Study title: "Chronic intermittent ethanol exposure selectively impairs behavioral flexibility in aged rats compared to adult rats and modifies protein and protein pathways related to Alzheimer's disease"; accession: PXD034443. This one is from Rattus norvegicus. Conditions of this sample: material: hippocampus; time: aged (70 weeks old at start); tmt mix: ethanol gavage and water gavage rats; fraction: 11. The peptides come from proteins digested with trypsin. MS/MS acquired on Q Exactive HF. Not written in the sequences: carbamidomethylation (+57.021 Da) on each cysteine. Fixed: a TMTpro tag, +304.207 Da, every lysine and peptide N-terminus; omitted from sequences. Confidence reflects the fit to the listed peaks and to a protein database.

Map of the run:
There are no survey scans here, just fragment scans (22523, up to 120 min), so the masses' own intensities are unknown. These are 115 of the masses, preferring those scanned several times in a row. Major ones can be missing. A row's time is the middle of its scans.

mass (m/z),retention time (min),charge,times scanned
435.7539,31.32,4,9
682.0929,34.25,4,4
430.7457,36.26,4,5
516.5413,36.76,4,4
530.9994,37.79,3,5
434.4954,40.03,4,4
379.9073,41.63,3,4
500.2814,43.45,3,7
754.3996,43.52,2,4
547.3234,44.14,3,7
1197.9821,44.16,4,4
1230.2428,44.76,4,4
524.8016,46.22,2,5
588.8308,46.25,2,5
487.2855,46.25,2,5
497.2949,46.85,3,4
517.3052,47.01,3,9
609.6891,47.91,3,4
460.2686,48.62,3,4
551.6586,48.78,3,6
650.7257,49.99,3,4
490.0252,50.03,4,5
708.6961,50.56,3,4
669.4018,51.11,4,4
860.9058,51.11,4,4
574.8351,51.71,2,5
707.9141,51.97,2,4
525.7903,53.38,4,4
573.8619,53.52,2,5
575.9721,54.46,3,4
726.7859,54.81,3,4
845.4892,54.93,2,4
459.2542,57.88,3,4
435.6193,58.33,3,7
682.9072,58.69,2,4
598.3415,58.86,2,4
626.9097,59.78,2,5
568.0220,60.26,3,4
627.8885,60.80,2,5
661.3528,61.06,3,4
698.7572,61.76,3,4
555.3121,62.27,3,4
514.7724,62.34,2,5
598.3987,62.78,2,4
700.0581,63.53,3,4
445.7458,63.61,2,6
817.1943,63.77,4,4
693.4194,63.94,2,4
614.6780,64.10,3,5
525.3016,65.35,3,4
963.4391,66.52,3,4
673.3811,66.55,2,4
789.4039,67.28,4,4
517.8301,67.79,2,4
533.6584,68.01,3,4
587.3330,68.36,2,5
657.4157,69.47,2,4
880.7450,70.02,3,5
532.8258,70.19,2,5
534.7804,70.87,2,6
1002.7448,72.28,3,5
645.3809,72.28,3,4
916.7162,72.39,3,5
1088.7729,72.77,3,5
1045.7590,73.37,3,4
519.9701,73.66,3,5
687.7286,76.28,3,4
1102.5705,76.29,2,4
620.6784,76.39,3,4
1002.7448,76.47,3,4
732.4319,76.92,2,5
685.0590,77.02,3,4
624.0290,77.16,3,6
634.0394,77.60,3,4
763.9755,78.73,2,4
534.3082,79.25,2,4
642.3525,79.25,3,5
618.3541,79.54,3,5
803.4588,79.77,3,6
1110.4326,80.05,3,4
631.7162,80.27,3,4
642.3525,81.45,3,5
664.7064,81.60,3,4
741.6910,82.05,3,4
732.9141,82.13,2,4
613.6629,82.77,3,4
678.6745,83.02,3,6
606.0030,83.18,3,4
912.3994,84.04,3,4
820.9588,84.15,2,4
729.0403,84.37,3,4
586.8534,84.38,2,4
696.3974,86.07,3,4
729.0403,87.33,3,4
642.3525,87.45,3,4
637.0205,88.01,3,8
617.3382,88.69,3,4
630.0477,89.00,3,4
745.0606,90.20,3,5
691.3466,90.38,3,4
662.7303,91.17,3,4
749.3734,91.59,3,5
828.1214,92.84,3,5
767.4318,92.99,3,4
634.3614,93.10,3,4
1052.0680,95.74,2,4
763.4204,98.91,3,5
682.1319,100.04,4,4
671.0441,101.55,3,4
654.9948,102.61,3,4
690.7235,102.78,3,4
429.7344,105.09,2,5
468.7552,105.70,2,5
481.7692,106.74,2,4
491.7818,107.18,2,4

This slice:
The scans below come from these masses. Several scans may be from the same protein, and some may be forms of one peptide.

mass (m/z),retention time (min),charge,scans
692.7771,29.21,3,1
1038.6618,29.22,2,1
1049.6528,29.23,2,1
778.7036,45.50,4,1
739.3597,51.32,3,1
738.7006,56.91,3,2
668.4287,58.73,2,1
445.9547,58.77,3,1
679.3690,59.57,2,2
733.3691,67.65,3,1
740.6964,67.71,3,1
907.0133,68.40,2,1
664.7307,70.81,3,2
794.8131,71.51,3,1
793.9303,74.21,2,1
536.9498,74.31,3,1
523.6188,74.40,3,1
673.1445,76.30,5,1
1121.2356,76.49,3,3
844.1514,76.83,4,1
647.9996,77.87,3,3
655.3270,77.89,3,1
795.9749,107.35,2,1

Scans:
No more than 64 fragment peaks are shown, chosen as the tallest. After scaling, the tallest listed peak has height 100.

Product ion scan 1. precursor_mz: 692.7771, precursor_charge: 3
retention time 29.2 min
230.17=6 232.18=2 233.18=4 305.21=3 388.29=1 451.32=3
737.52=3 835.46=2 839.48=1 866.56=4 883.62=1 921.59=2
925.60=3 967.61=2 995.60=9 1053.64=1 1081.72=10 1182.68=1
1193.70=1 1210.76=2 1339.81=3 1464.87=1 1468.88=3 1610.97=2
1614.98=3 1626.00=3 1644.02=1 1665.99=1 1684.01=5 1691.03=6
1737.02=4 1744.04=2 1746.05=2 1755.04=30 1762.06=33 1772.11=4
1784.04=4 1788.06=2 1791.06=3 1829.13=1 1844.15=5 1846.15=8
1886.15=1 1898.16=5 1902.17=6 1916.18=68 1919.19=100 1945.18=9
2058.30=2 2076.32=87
Annotated peaks:
y1	451.32
y2	883.62
y4	1081.72
y5	1210.76
y6	1339.81
b1	737.52
b2	866.56
b3	995.60
b5	1193.70
b6	1626.00
a3	967.61
precursor	2076.32
whole tag	305.21
ID: KEEPTKK 0.90

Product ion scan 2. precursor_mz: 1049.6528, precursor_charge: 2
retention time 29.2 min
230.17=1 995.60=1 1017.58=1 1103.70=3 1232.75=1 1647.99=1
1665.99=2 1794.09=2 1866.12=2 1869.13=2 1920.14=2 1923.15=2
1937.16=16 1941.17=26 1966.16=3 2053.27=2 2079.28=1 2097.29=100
Annotated peaks:
y5	1232.75
b3	1017.58
b6	1647.99
ID: KEEPTKK with a sodium ion in place of a proton (+21.982 Da); the site is not settled 0.40 or other 0.60

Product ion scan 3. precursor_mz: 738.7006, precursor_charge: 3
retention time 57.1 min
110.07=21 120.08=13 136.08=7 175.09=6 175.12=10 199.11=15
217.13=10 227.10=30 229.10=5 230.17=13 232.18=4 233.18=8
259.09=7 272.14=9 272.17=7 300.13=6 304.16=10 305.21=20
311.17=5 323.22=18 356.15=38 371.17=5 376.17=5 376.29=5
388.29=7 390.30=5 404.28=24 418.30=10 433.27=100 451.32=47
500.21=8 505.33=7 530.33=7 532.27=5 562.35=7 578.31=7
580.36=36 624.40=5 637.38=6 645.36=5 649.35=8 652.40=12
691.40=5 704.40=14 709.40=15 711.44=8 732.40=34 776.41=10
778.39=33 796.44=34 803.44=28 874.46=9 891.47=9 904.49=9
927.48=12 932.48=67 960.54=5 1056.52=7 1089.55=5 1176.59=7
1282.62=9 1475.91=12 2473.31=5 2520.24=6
Annotated peaks:
y1	175.12
y2	304.16
y4	532.27
y8	874.46
y10	1089.55
y11	1176.59
b3	578.31
b4	649.35
b5	778.39
b6	891.47
whole tag	305.21
ID: ASDAEIM[Oxidation]SSQSALALDER 0.90 or QPWAEPEEM[Oxidation]SEEK 0.10
Another sequence also explains some of the peaks.

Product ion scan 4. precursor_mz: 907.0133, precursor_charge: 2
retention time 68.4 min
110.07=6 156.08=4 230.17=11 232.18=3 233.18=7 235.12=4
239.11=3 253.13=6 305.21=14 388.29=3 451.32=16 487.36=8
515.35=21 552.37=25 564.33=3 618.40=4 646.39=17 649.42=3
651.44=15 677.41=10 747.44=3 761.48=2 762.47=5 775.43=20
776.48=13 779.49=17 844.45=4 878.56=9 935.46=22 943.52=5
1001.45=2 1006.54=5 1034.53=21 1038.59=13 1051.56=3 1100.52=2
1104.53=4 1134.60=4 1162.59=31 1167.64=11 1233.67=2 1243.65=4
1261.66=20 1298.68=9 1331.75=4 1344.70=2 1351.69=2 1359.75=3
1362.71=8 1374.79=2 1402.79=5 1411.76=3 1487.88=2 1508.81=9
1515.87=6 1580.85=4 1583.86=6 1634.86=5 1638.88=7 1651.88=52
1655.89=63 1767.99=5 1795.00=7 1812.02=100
Annotated peaks:
y1	451.32
y2	552.37
y3	651.44
y4	779.49
y5	878.56
y6	1038.59
y7	1167.64
y8	1298.68
y9	1411.76
b2	515.35
b3	646.39
b4	775.43
b5	935.46
b6	1034.53
b7	1162.59
b8	1261.66
b9	1362.71
y4-H2O	761.48
y4-NH3	762.47
b8-H2O	1243.65
b9-H2O	1344.70
a2	487.36
a3	618.40
a4	747.44
a6	1006.54
a7	1134.60
a8	1233.67
whole tag	305.21
ID: PLMECVQVTK 0.99

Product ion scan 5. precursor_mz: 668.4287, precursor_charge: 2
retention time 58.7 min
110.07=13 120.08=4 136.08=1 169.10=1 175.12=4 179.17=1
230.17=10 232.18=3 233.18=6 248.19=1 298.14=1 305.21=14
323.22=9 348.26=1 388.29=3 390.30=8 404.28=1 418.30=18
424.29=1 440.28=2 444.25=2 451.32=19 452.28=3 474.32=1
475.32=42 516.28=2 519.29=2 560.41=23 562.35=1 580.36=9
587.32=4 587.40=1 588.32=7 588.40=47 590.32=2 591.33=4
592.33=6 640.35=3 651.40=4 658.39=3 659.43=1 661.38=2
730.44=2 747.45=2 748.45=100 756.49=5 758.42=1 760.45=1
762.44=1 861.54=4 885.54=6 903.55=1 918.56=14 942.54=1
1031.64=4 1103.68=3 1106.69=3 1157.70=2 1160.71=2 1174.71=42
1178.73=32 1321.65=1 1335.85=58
Annotated peaks:
y1	451.32
y2	580.36
y3	651.40
y4	748.45
y5	861.54
y6	918.56
b1	418.30
b2	475.32
b3	588.40
b5	756.49
b6	885.54
y2-H2O	562.35
y4-H2O	730.44
a1	390.30
a3	560.41
precursor-H2O(2+)	659.43
precursor	1335.85
internal PA	169.10
internal PAE	298.14
whole tag	305.21
ID: LGIPAEK 0.99

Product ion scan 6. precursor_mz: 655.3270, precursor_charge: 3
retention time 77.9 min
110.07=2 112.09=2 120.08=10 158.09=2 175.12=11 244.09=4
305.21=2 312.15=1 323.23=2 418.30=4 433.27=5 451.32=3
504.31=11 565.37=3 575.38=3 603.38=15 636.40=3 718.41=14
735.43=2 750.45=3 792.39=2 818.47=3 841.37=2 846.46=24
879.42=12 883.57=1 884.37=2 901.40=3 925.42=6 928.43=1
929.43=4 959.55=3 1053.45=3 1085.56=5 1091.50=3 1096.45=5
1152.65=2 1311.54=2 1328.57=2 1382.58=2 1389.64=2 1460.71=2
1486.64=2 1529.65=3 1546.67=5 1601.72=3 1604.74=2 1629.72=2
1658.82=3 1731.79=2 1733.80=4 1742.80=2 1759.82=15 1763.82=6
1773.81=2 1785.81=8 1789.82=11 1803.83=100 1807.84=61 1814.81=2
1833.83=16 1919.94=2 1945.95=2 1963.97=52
Annotated peaks:
y1	175.12
y7	792.39
y8	879.42
y12	1328.57
y14	1546.67
b1	418.30
b2	565.37
b3	636.40
b4	750.45
b7	1085.56
b10	1389.64
b13	1658.82
y1-NH3	158.09
y10-NH3	1096.45
y12-NH3	1311.54
y13-NH3	1382.58
y14-NH3	1529.65
precursor	1963.97
Imm-R-NH3	112.09
Imm-F	120.08
whole tag	305.21
ID: IFANTPDSGCVLGMR with a sodium ion in place of a proton (+21.982 Da) (unlocalised) 0.90

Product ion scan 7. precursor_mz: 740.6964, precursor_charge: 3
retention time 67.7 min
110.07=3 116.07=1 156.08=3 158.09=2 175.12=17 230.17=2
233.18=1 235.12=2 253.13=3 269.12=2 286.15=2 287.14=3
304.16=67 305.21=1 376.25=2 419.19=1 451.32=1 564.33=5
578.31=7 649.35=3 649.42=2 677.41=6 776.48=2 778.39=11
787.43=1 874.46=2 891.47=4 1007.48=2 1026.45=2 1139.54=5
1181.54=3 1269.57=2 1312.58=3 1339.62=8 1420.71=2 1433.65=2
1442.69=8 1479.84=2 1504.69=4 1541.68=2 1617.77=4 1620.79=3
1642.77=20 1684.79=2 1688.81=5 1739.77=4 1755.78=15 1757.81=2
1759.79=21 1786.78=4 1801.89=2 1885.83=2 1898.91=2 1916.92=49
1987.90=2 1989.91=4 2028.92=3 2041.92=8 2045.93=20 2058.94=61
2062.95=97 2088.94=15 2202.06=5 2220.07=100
Annotated peaks: -
ID: not identified

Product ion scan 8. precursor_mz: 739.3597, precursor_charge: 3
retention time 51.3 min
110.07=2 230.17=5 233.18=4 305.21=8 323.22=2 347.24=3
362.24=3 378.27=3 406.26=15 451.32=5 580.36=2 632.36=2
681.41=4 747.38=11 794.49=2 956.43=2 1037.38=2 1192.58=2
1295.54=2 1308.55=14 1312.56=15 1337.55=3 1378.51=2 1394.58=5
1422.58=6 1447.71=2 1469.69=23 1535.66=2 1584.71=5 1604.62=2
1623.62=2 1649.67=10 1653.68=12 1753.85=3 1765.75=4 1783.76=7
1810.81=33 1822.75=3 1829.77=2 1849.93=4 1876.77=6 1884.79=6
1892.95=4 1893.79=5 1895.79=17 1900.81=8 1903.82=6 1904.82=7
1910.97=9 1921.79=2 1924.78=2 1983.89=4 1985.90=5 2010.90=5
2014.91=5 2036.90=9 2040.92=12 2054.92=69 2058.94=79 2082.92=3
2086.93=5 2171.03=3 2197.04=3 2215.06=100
Annotated peaks:
y1	451.32
y2	580.36
y3	681.41
y4	794.49
y7	1192.58
y10	1469.69
y11	1584.71
y13	1810.81
b1	406.26
b3	632.36
b4	747.38
b10	1422.58
b11	1535.66
b13	1765.75
a1	378.27
a10	1394.58
whole tag	305.21
ID: TPEDGGYSCEITEK and a sodium ion in place of a proton (+21.982 Da), position not fixed by the fragments 0.90

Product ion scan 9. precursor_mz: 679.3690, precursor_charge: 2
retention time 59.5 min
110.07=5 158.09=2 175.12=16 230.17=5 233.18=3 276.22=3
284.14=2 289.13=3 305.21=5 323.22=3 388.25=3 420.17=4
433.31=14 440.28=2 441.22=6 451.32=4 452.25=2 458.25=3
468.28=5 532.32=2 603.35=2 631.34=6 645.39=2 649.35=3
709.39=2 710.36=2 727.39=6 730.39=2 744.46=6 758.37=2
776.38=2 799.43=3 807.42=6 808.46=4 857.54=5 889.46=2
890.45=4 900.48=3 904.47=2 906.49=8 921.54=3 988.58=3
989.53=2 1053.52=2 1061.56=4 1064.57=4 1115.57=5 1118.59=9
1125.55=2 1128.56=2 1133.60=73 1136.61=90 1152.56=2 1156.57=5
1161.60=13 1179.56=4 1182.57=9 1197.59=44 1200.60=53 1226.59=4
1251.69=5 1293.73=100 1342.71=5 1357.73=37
Annotated peaks:
y1	175.12
y5	649.35
y7	807.42
y8	906.49
b1	452.25
b4	709.39
b5	808.46
b6	921.54
y1-NH3	158.09
y2-NH3	289.13
y3-NH3	420.17
y8-NH3	889.46
b4-CH4SO	645.39
b5-CH4SO	744.46
b6-CH4SO	857.54
b7-CH4SO	988.58
precursor	1357.73
whole tag	305.21
ID: M[Oxidation]VGTVIMMR 0.90

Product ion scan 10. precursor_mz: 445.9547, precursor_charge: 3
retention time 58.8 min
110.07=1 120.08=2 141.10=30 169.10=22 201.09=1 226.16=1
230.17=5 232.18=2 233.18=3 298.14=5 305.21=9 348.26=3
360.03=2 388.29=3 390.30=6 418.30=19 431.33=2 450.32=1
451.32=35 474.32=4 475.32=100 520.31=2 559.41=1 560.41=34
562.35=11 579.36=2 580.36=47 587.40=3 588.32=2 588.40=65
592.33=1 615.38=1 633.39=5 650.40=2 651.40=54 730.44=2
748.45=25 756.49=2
Same neutral mass as scan 5, at another charge and at about the same time. Shared peaks include scan 5's b1, b2, b3, b5, y1, y2, y3 and y4.
Annotated peaks:
y1	451.32
y1(2+)	226.16
y2	580.36
y3	651.40
y4	748.45
b1	418.30
b2	475.32
b3	588.40
b5	756.49
y2-H2O	562.35
y3-H2O	633.39
y4-H2O	730.44
a1	390.30
a3	560.41
internal PA-CO	141.10
internal PA	169.10
internal AE	201.09
internal PAE	298.14
whole tag	305.21
ID: LGIPAEK 0.99

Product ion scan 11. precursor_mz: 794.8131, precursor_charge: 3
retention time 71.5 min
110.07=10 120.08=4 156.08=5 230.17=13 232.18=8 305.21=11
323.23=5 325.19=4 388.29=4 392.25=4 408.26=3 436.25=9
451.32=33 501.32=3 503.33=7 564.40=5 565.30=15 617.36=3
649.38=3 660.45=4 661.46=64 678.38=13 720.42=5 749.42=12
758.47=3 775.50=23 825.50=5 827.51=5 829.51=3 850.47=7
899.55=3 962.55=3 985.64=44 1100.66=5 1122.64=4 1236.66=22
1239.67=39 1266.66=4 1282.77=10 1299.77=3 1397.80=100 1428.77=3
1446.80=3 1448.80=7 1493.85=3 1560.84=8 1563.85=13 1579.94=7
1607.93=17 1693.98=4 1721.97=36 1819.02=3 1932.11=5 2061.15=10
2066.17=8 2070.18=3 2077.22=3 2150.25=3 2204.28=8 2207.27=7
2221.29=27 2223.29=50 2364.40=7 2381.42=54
Annotated peaks:
y1	451.32
y2	564.40
y3	661.46
y4	775.50
y6	985.64
y7	1100.66
b1	436.25
b2	565.30
b3	678.38
b4	749.42
b5	850.47
b6	1282.77
b7	1397.80
b9	1607.93
b10	1721.97
b11	1819.02
b12	1932.11
y4-NH3	758.47
a1	408.26
a9	1579.94
a10	1693.98
internal PLN	325.19
internal TKD	649.38
internal ATKD	720.42
whole tag	305.21
ID: MEIATKDPLNPIK 0.99

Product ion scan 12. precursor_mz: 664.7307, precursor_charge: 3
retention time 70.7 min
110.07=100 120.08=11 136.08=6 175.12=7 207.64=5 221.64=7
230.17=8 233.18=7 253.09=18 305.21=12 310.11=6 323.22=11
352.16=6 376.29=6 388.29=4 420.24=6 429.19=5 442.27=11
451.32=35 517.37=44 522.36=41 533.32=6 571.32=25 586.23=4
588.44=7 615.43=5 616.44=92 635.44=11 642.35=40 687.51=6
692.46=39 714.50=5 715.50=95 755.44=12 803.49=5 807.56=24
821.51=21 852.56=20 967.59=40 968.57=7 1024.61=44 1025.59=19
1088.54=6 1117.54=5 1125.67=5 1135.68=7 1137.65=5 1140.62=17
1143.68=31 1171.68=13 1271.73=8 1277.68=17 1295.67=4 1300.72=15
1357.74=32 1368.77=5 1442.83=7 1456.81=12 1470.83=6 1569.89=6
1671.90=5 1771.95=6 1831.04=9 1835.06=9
Annotated peaks:
y1	451.32
y2	522.36
y3	635.44
y4	692.46
y5	821.51
y6	968.57
y7	1025.59
y8	1140.62
y9	1277.68
b2	517.37
b3	616.44
b4	715.50
b5	852.56
b6	967.59
b7	1024.61
b8	1171.68
b9	1300.72
b10	1357.74
b11	1470.83
y5-H2O	803.49
a1	376.29
a3	588.44
a4	687.51
a8	1143.68
a11	1442.83
internal HD	253.09
internal HDG	310.11
internal VHD	352.16
Imm-H	110.07
Imm-F	120.08
whole tag	305.21
ID: VLVVHDGFEGLAK 0.99

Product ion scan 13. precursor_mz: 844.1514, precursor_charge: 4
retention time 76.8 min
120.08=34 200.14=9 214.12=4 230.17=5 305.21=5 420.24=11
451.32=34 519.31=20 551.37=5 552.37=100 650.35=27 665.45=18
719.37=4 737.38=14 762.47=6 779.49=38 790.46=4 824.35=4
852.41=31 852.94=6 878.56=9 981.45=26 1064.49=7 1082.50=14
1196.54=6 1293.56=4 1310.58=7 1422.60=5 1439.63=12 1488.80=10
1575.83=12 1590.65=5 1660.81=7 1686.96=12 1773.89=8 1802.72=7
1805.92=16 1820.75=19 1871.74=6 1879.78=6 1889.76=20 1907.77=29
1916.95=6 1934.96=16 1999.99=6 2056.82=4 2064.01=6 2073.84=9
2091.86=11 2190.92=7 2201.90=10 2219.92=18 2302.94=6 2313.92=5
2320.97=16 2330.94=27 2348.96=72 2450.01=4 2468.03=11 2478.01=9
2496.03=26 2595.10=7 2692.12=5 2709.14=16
Annotated peaks:
y1	451.32
y2	552.37
y3	665.45
y4	779.49
y5	878.56
y14	1934.96
y15	2064.01
b1	420.24
b2	519.31
b3	650.35
b4	737.38
b5	852.41
b6	981.45
b7	1082.50
b8	1196.54
b9	1310.58
b10	1439.63
b11	1590.65
b13	1820.75
b14	1907.77
b16	2091.86
b17	2219.92
b18	2348.96
b19	2496.03
b20	2595.10
b21	2709.14
y4-NH3	762.47
y14-H2O	1916.95
b4-H2O	719.37
b7-H2O	1064.49
b9-NH3	1293.56
b10-NH3	1422.60
b13-H2O	1802.72
b14-H2O	1889.76
b16-H2O	2073.84
b17-H2O	2201.90
b18-H2O	2330.94
b19-H2O	2478.01
b21-NH3	2692.12
a14	1879.78
a18	2320.97
a19	2468.03
internal VN	214.12
Imm-F	120.08
whole tag	305.21
ID: DVMSDETNNEETESPSQEFVNITK and a sodium ion in place of a proton (+21.982 Da), position not fixed by the fragments 0.90

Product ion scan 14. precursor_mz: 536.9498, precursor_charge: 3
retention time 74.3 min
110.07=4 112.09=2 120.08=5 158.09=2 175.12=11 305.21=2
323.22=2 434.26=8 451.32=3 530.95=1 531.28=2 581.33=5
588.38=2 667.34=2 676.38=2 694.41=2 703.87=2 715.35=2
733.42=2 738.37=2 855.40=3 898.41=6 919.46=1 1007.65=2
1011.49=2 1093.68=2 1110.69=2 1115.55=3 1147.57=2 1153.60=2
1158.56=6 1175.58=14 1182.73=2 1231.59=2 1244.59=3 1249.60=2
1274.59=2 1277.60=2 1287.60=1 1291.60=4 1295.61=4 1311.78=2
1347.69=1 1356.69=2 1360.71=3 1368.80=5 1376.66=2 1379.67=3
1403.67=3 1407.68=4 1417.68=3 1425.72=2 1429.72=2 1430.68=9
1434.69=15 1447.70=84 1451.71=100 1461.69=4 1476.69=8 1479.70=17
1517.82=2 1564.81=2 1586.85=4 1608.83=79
Annotated peaks: -
ID: not identified

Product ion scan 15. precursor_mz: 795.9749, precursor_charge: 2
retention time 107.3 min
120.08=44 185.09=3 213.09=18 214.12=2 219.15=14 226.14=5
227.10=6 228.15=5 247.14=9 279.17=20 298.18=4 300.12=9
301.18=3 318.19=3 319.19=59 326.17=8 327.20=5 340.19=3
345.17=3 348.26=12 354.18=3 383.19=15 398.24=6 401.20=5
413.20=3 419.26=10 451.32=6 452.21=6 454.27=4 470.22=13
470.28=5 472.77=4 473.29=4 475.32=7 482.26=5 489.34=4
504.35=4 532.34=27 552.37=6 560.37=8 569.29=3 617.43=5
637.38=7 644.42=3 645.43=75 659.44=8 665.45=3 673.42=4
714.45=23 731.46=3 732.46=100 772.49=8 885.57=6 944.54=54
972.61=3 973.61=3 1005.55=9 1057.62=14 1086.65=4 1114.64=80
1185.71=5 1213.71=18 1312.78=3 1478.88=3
Annotated peaks:
y2	279.17
b1	419.26
b2	532.34
b3	645.43
b4	732.46
b6	944.54
b7	1057.62
b8	1114.64
b9	1213.71
b10	1312.78
b4-H2O	714.45
a2	504.35
a3	617.43
a8	1086.65
a9	1185.71
internal SP	185.09
internal PD	213.09
internal VF-CO	219.15
internal VF	247.14
internal ISP	298.18
internal SPD	300.12
internal PDL	326.17
internal PDLG	383.19
internal ISPD	413.20
internal PDLGV	482.26
Imm-F	120.08
ID: NLISPDLGVVFL 0.99

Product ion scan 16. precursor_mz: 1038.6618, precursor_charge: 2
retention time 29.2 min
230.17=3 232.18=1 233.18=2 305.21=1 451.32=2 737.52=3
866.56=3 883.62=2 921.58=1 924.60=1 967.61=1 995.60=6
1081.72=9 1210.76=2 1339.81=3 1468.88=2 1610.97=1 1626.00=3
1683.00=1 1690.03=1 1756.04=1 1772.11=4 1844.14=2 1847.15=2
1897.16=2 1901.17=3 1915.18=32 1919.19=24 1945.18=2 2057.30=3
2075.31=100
Same neutral mass as scan 1, at another charge and at about the same time. Recurring here: scan 1's b2, b3, b6, y1, y2, y4, y5 and y6.
Annotated peaks:
y1	451.32
y2	883.62
y4	1081.72
y5	1210.76
y6	1339.81
b1	737.52
b2	866.56
b3	995.60
b6	1626.00
a3	967.61
whole tag	305.21
ID: KEEPTKK 0.99

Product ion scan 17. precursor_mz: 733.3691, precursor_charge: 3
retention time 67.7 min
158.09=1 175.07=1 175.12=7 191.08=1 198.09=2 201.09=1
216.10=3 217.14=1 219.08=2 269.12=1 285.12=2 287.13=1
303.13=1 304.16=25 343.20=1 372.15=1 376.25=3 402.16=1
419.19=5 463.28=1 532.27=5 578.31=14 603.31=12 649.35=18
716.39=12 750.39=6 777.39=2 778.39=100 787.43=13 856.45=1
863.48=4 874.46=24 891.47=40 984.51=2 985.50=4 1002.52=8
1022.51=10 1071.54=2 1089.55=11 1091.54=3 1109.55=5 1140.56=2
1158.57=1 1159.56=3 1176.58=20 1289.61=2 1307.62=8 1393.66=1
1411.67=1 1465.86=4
Compared with scan 3, this peptide measures about 15.99 Da lighter. Recurring here: that scan's b5, b6, y1, y2, y4, y8, y10 and y11.
Annotated peaks:
y1	175.12
y2	304.16
y3	419.19
y4	532.27
y5	603.31
y6	716.39
y7	787.43
y8	874.46
y9	1002.52
y10	1089.55
y11	1176.58
y12	1307.62
b1	376.25
b2	463.28
b3	578.31
b4	649.35
b5	778.39
b6	891.47
b7	1022.51
b8	1109.55
b11	1411.67
y1-NH3	158.09
y2-NH3	287.13
y3-NH3	402.16
y8-H2O	856.45
y9-H2O	984.51
y9-NH3	985.50
y10-H2O	1071.54
y11-H2O	1158.57
y11-NH3	1159.56
y12-H2O	1289.61
b8-H2O	1091.54
b11-H2O	1393.66
a5	750.39
a6	863.48
internal SS	175.07
internal MS-CO	191.08
internal SQ-H2O	198.09
internal AE	201.09
internal SQ	216.10
internal MS	219.08
internal SSQ-H2O	285.12
internal SSQ	303.13
internal SALA	343.20
ID: ASDAEIMSSQSALALDER 0.99

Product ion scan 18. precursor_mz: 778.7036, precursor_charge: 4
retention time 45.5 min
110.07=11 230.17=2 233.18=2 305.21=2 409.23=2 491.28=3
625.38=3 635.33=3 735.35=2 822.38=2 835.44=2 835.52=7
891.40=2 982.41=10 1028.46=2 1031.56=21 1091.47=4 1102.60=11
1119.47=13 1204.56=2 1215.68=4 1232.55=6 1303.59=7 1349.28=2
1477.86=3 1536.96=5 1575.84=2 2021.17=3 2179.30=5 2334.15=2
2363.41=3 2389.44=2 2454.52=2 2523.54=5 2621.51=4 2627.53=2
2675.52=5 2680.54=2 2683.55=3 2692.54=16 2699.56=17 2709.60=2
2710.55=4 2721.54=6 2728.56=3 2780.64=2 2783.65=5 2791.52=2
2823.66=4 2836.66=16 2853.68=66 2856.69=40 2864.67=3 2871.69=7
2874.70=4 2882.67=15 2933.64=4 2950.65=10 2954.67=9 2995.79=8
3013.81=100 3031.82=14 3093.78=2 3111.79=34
Annotated peaks:
y3	625.38
y5	835.52
y9	1536.96
y15	2621.51
b2	491.28
b8	1575.84
y15-H3PO4	2523.54
b8-H3PO4	1477.86
b12-H3PO4	2179.30
b14-H3PO4	2389.44
precursor	3111.79
whole tag	305.21
ID: ADSRES[Phospho]LKPATKPLSSK 0.40 or ADS[Phospho]RESLKPATKPLSSK 0.35 or other 0.25
The site of the modification is ambiguous.

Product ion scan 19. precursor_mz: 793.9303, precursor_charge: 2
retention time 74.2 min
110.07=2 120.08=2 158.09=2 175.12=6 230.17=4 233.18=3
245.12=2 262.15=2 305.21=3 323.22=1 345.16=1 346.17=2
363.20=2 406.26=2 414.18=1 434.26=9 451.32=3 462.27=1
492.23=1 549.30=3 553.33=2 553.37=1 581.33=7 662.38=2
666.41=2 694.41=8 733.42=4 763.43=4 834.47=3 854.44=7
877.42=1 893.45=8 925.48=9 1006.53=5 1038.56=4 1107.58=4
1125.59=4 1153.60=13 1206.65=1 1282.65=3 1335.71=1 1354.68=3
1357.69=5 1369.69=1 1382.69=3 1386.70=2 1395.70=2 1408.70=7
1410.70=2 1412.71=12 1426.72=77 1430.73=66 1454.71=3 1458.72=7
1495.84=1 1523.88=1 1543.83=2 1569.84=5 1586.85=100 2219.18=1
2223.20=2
Annotated peaks:
y1	175.12
y2	262.15
y3	363.20
y4	462.27
y5	549.30
y6	662.38
y7	733.42
y8	893.45
y9	1006.53
y10	1153.60
b1	434.26
b2	581.33
b3	694.41
b4	854.44
b5	925.48
b6	1038.56
b7	1125.59
y1-NH3	158.09
y2-NH3	245.12
y3-NH3	346.17
b7-H2O	1107.58
b8-H2O	1206.65
a1	406.26
a2	553.33
a3	666.41
precursor	1586.85
internal ICA	345.16
internal FICA	492.23
Imm-F	120.08
whole tag	305.21
ID: EFICALSVTSR 0.99

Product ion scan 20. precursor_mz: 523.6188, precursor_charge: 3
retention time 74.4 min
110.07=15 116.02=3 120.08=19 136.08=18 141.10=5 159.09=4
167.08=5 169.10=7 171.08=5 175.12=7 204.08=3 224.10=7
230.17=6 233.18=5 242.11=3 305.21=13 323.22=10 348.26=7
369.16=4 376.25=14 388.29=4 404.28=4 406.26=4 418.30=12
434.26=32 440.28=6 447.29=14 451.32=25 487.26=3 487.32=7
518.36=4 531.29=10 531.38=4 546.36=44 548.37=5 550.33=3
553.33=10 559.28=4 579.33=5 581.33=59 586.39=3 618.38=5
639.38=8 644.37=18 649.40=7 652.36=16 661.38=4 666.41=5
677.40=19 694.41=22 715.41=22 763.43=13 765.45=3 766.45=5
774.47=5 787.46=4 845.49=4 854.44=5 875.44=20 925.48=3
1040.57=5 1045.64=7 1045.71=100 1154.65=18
Annotated peaks:
y1	175.12
y5	531.29
y6	644.37
y7	715.41
y8	875.44
b1	434.26
b2	581.33
b3	694.41
b4	854.44
b5	925.48
a1	406.26
a2	553.33
a3	666.41
Imm-F	120.08
whole tag	305.21
ID: EFICALSVT[Dehydrated]SR 0.35 or EFICALS[Dehydrated]VTSR 0.25 or EFICALSVTS[Dehydrated]R 0.25
The site of the modification is ambiguous.

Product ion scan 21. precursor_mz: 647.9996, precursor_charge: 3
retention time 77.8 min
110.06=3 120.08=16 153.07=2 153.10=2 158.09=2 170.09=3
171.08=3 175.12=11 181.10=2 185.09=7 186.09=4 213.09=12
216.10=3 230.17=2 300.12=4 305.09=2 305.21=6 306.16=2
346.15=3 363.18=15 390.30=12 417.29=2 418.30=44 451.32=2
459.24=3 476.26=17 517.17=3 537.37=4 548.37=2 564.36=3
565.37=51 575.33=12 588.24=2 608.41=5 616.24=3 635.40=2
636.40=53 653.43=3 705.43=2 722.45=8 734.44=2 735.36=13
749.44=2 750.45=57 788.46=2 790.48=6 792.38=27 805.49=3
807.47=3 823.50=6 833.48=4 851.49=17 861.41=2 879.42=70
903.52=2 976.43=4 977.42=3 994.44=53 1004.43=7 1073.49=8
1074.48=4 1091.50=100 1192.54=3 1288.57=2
Against scan 6, this peptide measures about 21.98 Da lighter. Shared peaks include that scan's b1, b2, b3, b4, y1, y7 and y8.
Annotated peaks:
y1	175.12
y2	306.16
y3	363.18
y4	476.26
y5	575.33
y6	735.36
y7	792.38
y8	879.42
y9	994.44
y10	1091.50
y11	1192.54
b1	418.30
b2	565.37
b3	636.40
b4	750.45
b5	851.49
y1-NH3	158.09
y3-NH3	346.15
y4-NH3	459.24
y8-H2O	861.41
y9-H2O	976.43
y9-NH3	977.42
y10-H2O	1073.49
y10-NH3	1074.48
y12-H2O	1288.57
b5-H2O	833.48
a1	390.30
a2	537.37
a3	608.41
a4	722.45
a5	823.50
internal PD-CO	185.09
internal AN	186.09
internal PD	213.09
internal NT	216.10
internal PDS	300.12
internal SGC	305.09
internal PDSGC	517.17
internal PDSGCV	616.24
Imm-F	120.08
whole tag	305.21
ID: IFANTPDSGCVLGMR 0.99

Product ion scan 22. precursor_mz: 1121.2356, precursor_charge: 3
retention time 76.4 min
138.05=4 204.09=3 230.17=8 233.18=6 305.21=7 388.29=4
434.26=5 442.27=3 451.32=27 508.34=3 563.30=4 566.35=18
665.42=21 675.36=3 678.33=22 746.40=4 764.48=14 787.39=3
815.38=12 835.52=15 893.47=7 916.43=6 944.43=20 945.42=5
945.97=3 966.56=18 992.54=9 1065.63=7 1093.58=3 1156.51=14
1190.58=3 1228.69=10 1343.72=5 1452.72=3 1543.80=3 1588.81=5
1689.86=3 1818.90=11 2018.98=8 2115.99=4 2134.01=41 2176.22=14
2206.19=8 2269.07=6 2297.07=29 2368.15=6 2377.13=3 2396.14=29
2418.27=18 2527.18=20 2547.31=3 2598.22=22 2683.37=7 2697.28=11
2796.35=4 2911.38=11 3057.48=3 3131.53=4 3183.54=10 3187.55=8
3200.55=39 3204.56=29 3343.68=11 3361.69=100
Annotated peaks:
y1	451.32
y2	566.35
y3	665.42
y4	764.48
y5	835.52
y6	966.56
y7	1065.63
y8	1228.69
y9	1343.72
y11	1543.80
y14	2206.19
y16	2418.27
y17	2547.31
b1	434.26
b2	563.30
b3	678.33
b4	815.38
b5	944.43
b7	1156.51
b8	1588.81
b9	1689.86
b10	1818.90
b12	2018.98
b13	2134.01
b14	2297.07
b15	2396.14
b16	2527.18
b17	2598.22
b18	2697.28
b19	2796.35
b20	2911.38
b13-H2O	2115.99
a4	787.39
a5	916.43
a14	2269.07
a15	2368.15
precursor	3361.69
whole tag	305.21
ID: EEDHEPDKTEAEDYVMAVVDK 0.99

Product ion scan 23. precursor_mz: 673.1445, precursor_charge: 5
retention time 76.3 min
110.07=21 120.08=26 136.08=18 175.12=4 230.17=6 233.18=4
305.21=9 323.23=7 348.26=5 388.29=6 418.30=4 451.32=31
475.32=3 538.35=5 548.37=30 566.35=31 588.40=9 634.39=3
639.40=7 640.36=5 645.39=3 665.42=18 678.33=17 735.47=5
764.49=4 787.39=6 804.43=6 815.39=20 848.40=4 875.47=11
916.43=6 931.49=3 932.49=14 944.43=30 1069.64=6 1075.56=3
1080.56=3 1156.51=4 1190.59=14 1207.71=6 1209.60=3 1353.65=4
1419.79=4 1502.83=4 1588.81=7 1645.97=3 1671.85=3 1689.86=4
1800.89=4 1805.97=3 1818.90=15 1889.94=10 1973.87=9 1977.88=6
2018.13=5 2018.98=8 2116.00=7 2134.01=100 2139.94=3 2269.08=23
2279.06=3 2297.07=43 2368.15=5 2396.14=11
Same neutral mass as scan 22, at another charge and at about the same time. The peaks in common include that scan's b12, b13, b14, b15, y1, y2, y3 and y4.
Annotated peaks:
y1	451.32
y2	566.35
y3	665.42
y4	764.49
b3	678.33
b4	815.39
b5	944.43
b7	1156.51
b8	1588.81
b9	1689.86
b10	1818.90
b11	1889.94
b12	2018.98
b13	2134.01
b14	2297.07
b15	2396.14
b9-H2O	1671.85
b10-H2O	1800.89
b13-H2O	2116.00
b14-H2O	2279.06
a4	787.39
a5	916.43
a14	2269.08
a15	2368.15
internal PDK	645.39
Imm-H	110.07
Imm-Y	136.08
whole tag	305.21
ID: EEDHEPDKTEAEDYVMAVVDK 0.99

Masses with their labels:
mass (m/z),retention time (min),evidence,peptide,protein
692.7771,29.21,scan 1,KEEPTKK,Map1b
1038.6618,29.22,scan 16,KEEPTKK,Map1b
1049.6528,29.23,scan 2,"KEEPTKK, carrying a sodium ion in place of a proton (+21.982 Da) at an undetermined site (only a guess)","Map1b, if the peptide is right"
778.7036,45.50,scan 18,ADSRES[Phospho]LKPATKPLSSK (only a guess),"Map1b, if the peptide is right"
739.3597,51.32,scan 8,"TPEDGGYSCEITEK and a sodium ion in place of a proton (+21.982 Da), position not fixed by the fragments",Map1b
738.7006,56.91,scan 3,ASDAEIM[Oxidation]SSQSALALDER,Map1b
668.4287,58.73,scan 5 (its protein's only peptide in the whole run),LGIPAEK,Acaa1a (or a close relative) (rests on one peptide)
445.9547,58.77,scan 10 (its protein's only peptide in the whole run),LGIPAEK,Acaa1a (or a close relative) (rests on one peptide)
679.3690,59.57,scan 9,M[Oxidation]VGTVIMMR,Hpcal4
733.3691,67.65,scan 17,ASDAEIMSSQSALALDER,Map1b
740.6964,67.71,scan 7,unknown,-
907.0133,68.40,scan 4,PLMECVQVTK,Pfkm (or a close relative)
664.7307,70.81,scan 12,VLVVHDGFEGLAK,Pfkm
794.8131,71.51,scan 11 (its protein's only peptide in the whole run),MEIATKDPLNPIK,Ppa1 (rests on one peptide)
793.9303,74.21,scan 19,EFICALSVTSR,Hpcal4
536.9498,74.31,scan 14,unknown,-
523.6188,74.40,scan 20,EFICALSVT[Dehydrated]SR (site uncertain),Hpcal4
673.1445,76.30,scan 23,EEDHEPDKTEAEDYVMAVVDK,Map1b
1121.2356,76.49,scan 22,EEDHEPDKTEAEDYVMAVVDK,Map1b
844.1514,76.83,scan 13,"DVMSDETNNEETESPSQEFVNITK and a sodium ion in place of a proton (+21.982 Da), position not fixed by the fragments",Map1b
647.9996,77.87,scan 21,IFANTPDSGCVLGMR,Pfkm
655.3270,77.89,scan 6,IFANTPDSGCVLGMR with a sodium ion in place of a proton (+21.982 Da) (unlocalised),Pfkm
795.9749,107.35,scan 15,NLISPDLGVVFL,Map1b

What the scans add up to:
- Scans 1, 3, 8, 13, 15, 16, 17, 22 and 23: 6 peptides of Microtubule-associated protein 1B (Map1b, P15205). These scans cover residues 348-359, 759-765, 1025-1045, 1135-1158, 1470-1487 and 1925-1938 of its 2461 residues. Scans 2 and 18 may belong here too.
- Scans 4, 6, 12 and 21: 3 peptides of ATP-dependent 6-phosphofructokinase (Pfkm, A0A0G2KBC7). These scans cover residues 418-427, 504-516 and 771-785 of its 851 residues. 1 of the peptides could also come from a close relative.
- Scans 9, 19 and 20: 2 peptides of Hippocalcin-like protein 4 (Hpcal4, P35332). These scans cover residues 84-94 and 131-139 of its 191 residues.